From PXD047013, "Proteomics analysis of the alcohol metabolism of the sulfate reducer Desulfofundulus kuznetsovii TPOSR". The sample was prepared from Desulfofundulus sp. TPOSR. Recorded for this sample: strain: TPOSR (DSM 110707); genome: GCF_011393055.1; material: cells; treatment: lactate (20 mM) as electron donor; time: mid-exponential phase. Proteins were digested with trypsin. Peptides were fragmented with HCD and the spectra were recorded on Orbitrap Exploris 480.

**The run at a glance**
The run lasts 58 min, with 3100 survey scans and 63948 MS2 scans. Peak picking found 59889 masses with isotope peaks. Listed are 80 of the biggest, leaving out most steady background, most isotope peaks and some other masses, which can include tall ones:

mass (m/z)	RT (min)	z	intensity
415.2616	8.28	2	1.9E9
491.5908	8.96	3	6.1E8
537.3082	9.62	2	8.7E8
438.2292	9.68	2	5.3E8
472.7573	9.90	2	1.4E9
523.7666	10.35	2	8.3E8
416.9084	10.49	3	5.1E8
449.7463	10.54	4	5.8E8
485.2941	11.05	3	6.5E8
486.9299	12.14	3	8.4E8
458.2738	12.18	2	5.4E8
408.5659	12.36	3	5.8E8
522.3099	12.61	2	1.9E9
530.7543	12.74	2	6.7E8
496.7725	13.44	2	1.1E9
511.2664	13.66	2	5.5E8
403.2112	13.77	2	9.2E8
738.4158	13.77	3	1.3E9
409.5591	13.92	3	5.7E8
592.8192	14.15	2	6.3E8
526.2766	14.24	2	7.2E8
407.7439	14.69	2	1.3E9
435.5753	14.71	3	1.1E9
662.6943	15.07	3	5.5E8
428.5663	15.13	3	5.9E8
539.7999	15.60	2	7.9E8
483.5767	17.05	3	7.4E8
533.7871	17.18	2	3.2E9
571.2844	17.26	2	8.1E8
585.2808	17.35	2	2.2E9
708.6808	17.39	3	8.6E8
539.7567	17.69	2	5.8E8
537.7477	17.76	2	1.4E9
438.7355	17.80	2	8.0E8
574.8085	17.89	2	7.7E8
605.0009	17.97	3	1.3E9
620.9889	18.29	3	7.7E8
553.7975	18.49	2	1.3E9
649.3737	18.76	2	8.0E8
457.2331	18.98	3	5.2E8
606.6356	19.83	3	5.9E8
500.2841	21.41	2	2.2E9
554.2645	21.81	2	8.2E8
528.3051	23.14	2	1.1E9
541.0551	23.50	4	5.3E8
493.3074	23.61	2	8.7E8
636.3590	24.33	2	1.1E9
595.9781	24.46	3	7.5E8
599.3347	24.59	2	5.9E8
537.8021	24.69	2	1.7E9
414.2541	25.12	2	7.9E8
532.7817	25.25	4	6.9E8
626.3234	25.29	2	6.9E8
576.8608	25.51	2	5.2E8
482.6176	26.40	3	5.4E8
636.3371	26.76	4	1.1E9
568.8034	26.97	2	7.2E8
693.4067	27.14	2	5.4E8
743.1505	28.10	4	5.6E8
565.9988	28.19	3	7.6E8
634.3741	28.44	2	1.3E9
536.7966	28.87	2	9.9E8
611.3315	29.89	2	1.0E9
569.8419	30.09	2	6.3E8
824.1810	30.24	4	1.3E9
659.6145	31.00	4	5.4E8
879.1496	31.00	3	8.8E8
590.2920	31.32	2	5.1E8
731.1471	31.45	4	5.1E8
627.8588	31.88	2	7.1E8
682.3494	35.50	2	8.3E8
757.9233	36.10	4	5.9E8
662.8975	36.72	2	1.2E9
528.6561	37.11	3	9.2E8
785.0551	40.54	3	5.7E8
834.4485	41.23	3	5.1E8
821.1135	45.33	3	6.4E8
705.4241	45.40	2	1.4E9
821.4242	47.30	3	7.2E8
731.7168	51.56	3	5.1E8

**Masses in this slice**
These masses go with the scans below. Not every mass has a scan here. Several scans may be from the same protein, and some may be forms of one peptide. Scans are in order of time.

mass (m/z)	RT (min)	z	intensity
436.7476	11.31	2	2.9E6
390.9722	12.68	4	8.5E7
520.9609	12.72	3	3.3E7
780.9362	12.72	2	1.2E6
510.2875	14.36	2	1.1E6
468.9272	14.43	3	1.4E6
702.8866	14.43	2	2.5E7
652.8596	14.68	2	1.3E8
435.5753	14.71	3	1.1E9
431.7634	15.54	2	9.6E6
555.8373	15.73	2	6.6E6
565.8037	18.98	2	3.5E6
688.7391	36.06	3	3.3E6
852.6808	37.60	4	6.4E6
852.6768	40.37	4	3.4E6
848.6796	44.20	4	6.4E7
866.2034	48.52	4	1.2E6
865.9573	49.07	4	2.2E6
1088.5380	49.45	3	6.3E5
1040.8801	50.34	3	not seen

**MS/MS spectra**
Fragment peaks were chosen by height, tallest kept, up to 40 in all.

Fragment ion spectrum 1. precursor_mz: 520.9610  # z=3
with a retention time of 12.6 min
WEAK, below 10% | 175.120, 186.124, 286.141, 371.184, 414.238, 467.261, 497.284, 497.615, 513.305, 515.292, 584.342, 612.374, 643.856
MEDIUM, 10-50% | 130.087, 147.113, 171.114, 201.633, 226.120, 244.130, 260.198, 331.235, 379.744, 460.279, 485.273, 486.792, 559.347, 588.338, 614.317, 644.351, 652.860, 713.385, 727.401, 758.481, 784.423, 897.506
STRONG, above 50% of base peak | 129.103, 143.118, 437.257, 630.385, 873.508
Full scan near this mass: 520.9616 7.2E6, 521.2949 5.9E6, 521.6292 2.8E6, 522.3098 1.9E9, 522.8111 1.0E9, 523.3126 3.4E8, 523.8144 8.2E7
Plausible peptides:
* AGKEIIFREDARR - fairly confident
Matched peaks: 175.120 y1, 201.633 y3^2, 588.338 y9^2, 652.860 y10^2, 497.284 y12^3, 612.374 b6, 784.423 y6-H2O, 643.856 y10-H2O^2, 644.351 y10-NH3^2, 497.615 y12^3 iso1

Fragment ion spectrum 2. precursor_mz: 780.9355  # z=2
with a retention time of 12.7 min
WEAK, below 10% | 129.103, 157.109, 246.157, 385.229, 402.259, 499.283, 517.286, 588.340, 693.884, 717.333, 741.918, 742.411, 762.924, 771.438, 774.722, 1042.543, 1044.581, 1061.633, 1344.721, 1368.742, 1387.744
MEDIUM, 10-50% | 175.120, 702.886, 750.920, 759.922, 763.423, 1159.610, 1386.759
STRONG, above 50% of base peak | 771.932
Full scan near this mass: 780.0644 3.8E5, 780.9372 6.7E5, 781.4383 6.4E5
Plausible peptides:
* AGKEIIFREDARR - fairly confident
Matched peaks: 175.120 y1, 402.259 y3, 517.286 y4, 588.340 y9^2, 499.283 b5, 1044.581 b9, 1159.610 b10, 1386.759 b12, 693.884 b12^2, 157.109 y1-H2O, 385.229 y3-NH3, 742.411 b7-NH3, 1368.742 b12-H2O, 771.932 precursor-H2O^2

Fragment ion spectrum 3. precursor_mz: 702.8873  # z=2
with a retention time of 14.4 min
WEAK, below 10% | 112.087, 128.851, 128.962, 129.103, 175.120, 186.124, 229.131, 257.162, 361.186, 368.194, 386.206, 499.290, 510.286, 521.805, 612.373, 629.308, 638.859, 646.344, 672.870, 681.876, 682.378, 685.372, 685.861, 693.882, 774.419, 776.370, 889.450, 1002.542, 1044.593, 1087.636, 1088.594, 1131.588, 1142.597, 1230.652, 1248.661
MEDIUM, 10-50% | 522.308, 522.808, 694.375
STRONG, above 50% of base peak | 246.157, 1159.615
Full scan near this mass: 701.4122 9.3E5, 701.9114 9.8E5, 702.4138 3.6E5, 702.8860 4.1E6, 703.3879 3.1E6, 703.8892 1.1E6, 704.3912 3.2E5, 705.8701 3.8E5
Against scan 2, this peptide measures about 156.10 Da lighter. Recurring here: that scan's b5, b9, b10 and y1. Moved by the same mass, divided by the ion's charge: that scan's b12 to 1230.652 (b11 here), y3 to 246.157 (y2 here), y4 to 361.186 (y3 here), y9^2 to 510.286 (y8^2 here).
Plausible peptides:
* AGKEIIFREDAR - confident
Matched peaks: 175.120 y1, 246.157 y2, 361.186 y3, 510.286 y8^2, 638.859 y10^2, 257.162 b3, 386.206 b4, 499.290 b5, 612.373 b6, 1044.593 b9, 1159.615 b10, 1230.652 b11, 229.131 y2-NH3, 629.308 y5-NH3, 776.370 y6-NH3, 889.450 y7-NH3, 1002.542 y8-NH3, 1131.588 y9-NH3, 368.194 b4-H2O, 1142.597 b10-NH3, 693.882 precursor-H2O^2, 694.375 precursor-NH3^2, 186.124 int GK, 112.087 R-NH3 immonium

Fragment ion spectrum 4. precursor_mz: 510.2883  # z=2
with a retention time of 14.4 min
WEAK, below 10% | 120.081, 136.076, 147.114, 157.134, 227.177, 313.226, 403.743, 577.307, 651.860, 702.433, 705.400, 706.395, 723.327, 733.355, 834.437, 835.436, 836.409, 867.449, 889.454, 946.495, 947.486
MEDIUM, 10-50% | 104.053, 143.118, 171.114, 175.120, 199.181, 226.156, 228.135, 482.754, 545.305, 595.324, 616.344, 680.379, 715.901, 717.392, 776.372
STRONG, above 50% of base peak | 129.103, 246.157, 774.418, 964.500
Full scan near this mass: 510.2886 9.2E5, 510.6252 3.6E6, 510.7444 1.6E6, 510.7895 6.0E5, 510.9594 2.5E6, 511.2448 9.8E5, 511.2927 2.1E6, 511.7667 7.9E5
Plausible peptides:
* IIFREDAR - doubtful
Matched peaks: 175.120 y1, 246.157 y2, 227.177 b2, 774.418 b6, 776.372 y6-NH3, 889.454 y7-NH3, 199.181 a2, 120.081 F immonium

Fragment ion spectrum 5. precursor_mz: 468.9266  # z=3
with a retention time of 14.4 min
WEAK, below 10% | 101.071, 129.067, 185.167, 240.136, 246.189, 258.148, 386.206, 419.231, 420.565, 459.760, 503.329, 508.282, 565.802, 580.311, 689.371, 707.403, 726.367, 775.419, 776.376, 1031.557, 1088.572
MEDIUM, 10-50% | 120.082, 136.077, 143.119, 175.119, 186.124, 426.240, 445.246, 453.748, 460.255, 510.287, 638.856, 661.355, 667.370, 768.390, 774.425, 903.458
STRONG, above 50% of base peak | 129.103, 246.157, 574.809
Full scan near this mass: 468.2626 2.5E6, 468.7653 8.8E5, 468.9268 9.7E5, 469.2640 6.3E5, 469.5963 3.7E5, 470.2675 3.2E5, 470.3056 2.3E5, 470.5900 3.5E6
The same neutral mass as scan 3, in a different charge state and at about the same time. The peaks in common include that scan's b4, y1, y2, y8^2 and y10^2.
Plausible peptides:
* AGKEIIFREDAR - confident
Matched peaks: 175.119 y1, 246.157 y2, 453.748 y7^2, 510.287 y8^2, 574.809 y9^2, 638.856 y10^2, 426.240 y10^3, 667.370 y11^2, 445.246 y11^3, 129.067 b2, 386.206 b4, 580.311 b10^2, 776.376 y6-NH3, 565.802 y9-H2O^2, 240.136 b3-NH3, 101.071 a2, 186.124 int GK, 258.148 int KE, 120.082 F immonium

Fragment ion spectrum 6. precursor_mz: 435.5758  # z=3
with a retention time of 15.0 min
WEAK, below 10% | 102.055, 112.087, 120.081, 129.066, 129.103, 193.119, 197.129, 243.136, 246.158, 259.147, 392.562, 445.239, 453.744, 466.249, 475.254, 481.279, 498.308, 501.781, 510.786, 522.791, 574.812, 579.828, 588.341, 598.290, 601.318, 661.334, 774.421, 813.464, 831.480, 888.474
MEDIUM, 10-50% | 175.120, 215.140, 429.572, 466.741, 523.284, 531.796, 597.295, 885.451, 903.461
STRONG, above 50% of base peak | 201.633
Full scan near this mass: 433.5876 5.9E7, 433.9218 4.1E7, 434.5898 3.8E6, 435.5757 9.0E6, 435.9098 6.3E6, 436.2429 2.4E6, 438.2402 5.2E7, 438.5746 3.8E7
Against scan 2, this peptide measures about 256.15 Da lighter. Recurring here: scan 2's y1 and y9^2. Shifted by that mass: that scan's b5 to 243.136 (b2 here), b10 to 903.461 (b7 here).
Plausible peptides:
* EIIFREDARR - confident
Matched peaks: 175.120 y1, 201.633 y3^2, 259.147 y4^2, 475.254 y7^2, 531.796 y8^2, 588.341 y9^2, 392.562 y9^3, 243.136 b2, 903.461 b7, 193.119 y3-NH3^2, 466.249 y7-H2O^2, 466.741 y7-NH3^2, 522.791 y8-H2O^2, 523.284 y8-NH3^2, 579.828 y9-NH3^2, 885.451 b7-H2O, 102.055 a1, 215.140 a2, 429.572 precursor-H2O^3, 112.087 R-NH3 immonium, 120.081 F immonium

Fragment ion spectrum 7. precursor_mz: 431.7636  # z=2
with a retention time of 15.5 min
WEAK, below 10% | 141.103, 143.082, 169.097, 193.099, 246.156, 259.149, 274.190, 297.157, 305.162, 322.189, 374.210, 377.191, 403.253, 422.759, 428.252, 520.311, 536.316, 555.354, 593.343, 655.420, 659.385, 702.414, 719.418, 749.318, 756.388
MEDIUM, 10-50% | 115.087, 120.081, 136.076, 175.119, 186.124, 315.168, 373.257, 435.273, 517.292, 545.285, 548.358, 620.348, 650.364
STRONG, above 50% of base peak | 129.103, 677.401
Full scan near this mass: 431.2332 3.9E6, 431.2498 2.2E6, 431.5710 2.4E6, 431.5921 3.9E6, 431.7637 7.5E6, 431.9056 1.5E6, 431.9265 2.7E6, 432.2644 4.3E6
Plausible peptides:
* GKEIIFR - confident
Matched peaks: 175.119 y1, 322.189 y2, 435.273 y3, 548.358 y4, 677.401 y5, 403.253 y6^2, 186.124 b2, 315.168 b3, 428.252 b4, 305.162 y2-NH3, 659.385 y5-H2O, 169.097 b2-NH3, 297.157 b3-H2O, 422.759 precursor-H2O^2, 120.081 F immonium

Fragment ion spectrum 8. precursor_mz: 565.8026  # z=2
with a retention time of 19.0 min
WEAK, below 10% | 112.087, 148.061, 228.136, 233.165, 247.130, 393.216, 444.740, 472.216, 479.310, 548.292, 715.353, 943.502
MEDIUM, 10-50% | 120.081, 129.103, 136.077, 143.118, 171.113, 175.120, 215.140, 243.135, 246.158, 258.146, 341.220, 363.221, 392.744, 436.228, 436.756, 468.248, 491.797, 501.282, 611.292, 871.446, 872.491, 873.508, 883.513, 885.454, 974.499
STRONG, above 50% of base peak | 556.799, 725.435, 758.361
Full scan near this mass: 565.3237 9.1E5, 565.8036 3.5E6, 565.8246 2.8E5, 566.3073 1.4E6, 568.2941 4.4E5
Plausible peptides:
* EIIFRED(-h2o)AR - tentative
* EIIFRE(-h2o)DAR - tentative
Too few site-determining ions to place the modification firmly.
Matched peaks (top candidate): 175.120 y1, 246.158 y2, 472.216 y4, 444.740 y7^2, 501.282 y8^2, 243.135 b2, 885.454 b7, 611.292 y5-NH3, 758.361 y6-NH3, 871.446 y7-NH3, 436.228 y7-NH3^2, 215.140 a2, 556.799 precursor-H2O^2, 112.087 R-NH3 immonium, 120.081 F immonium

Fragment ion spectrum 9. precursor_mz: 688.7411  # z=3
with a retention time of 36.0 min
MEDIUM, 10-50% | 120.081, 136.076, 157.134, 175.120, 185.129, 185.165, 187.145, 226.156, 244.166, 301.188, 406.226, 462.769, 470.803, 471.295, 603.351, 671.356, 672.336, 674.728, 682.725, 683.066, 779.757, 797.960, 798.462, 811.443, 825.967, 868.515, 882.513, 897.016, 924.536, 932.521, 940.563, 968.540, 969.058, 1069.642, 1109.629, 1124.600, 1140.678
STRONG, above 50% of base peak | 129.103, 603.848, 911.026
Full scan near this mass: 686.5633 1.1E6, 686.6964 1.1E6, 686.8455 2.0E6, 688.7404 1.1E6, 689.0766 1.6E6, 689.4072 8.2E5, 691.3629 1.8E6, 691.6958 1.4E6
Plausible peptides:
* ALERGVNALAEAVRVTLGPK - fairly confident
Matched peaks: 244.166 y2, 301.188 y3, 470.803 y9^2, 1069.642 y10, 1140.678 y11, 797.960 y16^2, 185.129 b2, 811.443 b8, 406.226 b8^2, 924.536 b9, 462.769 b9^2, 1124.600 b11, 825.967 b16^2, 882.513 b17^2, 911.026 b18^2, 129.103 y1-H2O, 226.156 y2-H2O, 157.134 a2, 683.066 precursor-NH3^3, 798.462 y16^2 iso1

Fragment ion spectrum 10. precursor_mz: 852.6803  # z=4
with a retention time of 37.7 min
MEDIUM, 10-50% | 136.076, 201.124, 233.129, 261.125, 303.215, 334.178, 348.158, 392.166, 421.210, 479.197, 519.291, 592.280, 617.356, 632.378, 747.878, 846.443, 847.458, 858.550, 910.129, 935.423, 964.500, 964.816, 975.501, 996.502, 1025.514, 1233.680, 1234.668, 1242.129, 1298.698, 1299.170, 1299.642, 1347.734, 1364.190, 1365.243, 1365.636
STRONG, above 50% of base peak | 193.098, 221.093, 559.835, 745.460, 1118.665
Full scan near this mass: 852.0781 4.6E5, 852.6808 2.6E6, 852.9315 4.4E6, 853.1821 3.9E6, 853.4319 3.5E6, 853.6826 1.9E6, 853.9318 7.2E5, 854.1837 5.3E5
Plausible peptides: no confident match

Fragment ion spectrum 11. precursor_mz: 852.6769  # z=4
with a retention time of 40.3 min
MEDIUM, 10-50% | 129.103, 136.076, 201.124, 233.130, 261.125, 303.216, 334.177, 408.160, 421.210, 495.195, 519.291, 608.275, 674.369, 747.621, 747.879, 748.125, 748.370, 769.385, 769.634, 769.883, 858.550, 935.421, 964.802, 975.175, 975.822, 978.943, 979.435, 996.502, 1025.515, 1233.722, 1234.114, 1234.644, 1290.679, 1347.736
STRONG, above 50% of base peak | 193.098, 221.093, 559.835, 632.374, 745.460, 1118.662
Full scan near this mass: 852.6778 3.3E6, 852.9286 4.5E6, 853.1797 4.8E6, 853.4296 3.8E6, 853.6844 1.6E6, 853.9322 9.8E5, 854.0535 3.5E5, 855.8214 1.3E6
Plausible peptides: unassigned

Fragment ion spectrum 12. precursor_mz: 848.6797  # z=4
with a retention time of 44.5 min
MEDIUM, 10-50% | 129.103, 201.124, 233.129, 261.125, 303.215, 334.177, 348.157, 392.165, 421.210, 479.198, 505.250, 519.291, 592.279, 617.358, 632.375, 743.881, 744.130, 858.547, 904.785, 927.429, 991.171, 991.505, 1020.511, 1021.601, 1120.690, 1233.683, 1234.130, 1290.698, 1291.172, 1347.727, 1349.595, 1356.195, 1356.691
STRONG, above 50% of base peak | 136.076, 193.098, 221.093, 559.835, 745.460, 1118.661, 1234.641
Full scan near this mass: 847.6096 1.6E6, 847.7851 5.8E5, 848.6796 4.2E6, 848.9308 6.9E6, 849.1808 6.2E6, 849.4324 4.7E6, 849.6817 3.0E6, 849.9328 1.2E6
Plausible peptides: unassigned

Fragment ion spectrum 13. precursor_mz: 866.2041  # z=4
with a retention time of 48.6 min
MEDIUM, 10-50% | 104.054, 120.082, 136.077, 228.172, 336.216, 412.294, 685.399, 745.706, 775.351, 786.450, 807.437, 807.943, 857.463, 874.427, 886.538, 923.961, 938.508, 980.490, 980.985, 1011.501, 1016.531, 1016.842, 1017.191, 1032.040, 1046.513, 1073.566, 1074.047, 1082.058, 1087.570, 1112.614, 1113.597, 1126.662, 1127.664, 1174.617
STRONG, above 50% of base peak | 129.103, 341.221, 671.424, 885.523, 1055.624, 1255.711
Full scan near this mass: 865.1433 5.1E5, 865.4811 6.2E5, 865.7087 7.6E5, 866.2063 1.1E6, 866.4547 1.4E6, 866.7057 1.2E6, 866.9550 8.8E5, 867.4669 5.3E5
Plausible peptides:
* VKSLPDGVGFNALTGEYVN(deam)MIEAGIVDPAKVTR - tentative
* VKSLPDGVGFN(deam)ALTGEYVNMIEAGIVDPAKVTR - doubtful
* VKSLPDGVGFNALTGEYVNMIEAGIVDPAKVTR at M+1 - doubtful
Matched peaks (top candidate): 671.424 y6, 336.216 y6^2, 786.450 y7, 885.523 y8, 1055.624 y10, 1126.662 y11, 1255.711 y12, 807.943 y15^2, 857.463 y16^2, 1032.040 y19^2, 1174.617 y22^2, 228.172 b2, 1073.566 y20-H2O^2, 1074.047 y20-NH3^2, 341.221 int AGIV, 104.054 M immonium, 120.082 F immonium, 136.077 Y immonium, 1127.664 y11 iso1

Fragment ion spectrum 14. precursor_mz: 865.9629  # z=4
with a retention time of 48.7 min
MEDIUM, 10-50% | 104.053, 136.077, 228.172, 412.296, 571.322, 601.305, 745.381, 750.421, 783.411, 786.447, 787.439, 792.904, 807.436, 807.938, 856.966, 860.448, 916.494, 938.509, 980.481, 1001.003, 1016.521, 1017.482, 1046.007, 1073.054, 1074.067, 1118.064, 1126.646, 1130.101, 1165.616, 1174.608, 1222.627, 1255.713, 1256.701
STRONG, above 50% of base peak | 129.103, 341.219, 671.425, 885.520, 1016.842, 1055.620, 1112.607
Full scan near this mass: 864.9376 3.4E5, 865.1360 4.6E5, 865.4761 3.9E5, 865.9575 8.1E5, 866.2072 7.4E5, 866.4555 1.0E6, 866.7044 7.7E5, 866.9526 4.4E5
Plausible peptides:
* VKSLPDGVGFNALTGEYVNMIEAGIVDPAKVTR - fairly confident
Matched peaks: 671.425 y6, 786.447 y7, 885.520 y8, 1055.620 y10, 1126.646 y11, 1255.713 y12, 750.421 y14^2, 807.436 y15^2, 856.966 y16^2, 938.509 y17^2, 228.172 b2, 1073.054 y20-H2O^2, 1130.101 y21-NH3^2, 1165.616 y22-NH3^2, 1222.627 y23-NH3^2, 341.219 int AGIV, 104.053 M immonium, 136.077 Y immonium, 807.938 y15^2 iso1

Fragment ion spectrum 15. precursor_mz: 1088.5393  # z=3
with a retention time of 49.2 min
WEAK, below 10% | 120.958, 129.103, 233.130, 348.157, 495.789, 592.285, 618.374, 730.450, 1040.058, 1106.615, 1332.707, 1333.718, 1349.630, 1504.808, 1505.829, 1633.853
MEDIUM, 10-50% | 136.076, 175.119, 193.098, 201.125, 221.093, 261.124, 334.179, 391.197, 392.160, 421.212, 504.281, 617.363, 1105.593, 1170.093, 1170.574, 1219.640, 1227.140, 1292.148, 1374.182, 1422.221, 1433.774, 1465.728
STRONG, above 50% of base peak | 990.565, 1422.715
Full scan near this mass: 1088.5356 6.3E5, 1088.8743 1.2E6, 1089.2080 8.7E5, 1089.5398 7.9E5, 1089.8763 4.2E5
Plausible peptides: not identified

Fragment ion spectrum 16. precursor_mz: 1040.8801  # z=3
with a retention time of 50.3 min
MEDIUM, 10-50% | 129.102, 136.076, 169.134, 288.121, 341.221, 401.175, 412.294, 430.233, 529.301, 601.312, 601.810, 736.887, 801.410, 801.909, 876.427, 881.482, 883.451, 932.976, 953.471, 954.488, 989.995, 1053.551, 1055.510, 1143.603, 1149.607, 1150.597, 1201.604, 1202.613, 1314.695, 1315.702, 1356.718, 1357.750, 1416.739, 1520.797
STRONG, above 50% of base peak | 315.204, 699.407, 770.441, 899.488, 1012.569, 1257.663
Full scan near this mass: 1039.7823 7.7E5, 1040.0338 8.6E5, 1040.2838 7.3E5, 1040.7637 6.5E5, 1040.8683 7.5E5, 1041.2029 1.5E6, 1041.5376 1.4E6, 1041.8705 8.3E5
Plausible peptides:
* VKSLP(ox)DGVGFNALTGEYVNMIEAGIVDPAK - doubtful
Matched peaks: 430.233 y4, 529.301 y5, 699.407 y7, 770.441 y8, 899.488 y9, 1012.569 y10, 1143.603 y11, 1257.663 y12, 1356.718 y13, 315.204 b3, 1201.604 b12, 601.312 b12^2, 1314.695 b13, 736.887 b15^2, 801.410 b16^2, 129.102 y1-H2O, 881.482 y9-H2O, 1202.613 b23-H2O^2, 288.121 int TGE, 341.221 int AGIV, 136.076 Y immonium, 601.810 b12^2 iso1, 801.909 b16^2 iso1, 1315.702 b13 iso1

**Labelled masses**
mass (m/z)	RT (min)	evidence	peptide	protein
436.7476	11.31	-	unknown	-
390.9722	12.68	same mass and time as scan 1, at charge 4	AGKEIIFREDARR	groEL
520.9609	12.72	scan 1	AGKEIIFREDARR	groEL
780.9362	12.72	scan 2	AGKEIIFREDARR	groEL
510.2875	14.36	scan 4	IIFREDAR (only a guess)	groEL, if the peptide is right
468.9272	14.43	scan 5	AGKEIIFREDAR	groEL
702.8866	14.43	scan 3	AGKEIIFREDAR	groEL
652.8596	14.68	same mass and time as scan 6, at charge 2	EIIFREDARR	groEL
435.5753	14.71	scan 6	EIIFREDARR	groEL
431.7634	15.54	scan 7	GKEIIFR	groEL
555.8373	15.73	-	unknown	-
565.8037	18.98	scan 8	EIIFRED(-h2o)AR (site uncertain)	groEL
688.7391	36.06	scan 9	ALERGVNALAEAVRVTLGPK	groEL
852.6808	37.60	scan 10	unknown	-
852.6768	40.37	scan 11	unknown	-
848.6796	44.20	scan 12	unknown	-
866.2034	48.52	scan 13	VKSLPDGVGFNALTGEYVN(deam)MIEAGIVDPAKVTR (only a guess)	a variant or close relative of groEL, if the peptide is right
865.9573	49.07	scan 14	VKSLPDGVGFNALTGEYVNMIEAGIVDPAKVTR	a variant or close relative of groEL
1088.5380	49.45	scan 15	unknown	-
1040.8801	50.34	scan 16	VKSLP(ox)DGVGFNALTGEYVNMIEAGIVDPAK (only a guess)	a variant or close relative of groEL, if the peptide is right

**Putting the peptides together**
- Scans 1, 2, 3, 5, 6, 7, 8, 9 and 14: 7 peptides of Chaperonin GroEL (groEL, A0A1M6E6S5, Desulfofundulus thermosubterraneus) or of its close relatives. Scans 4, 13 and 16 may belong here too.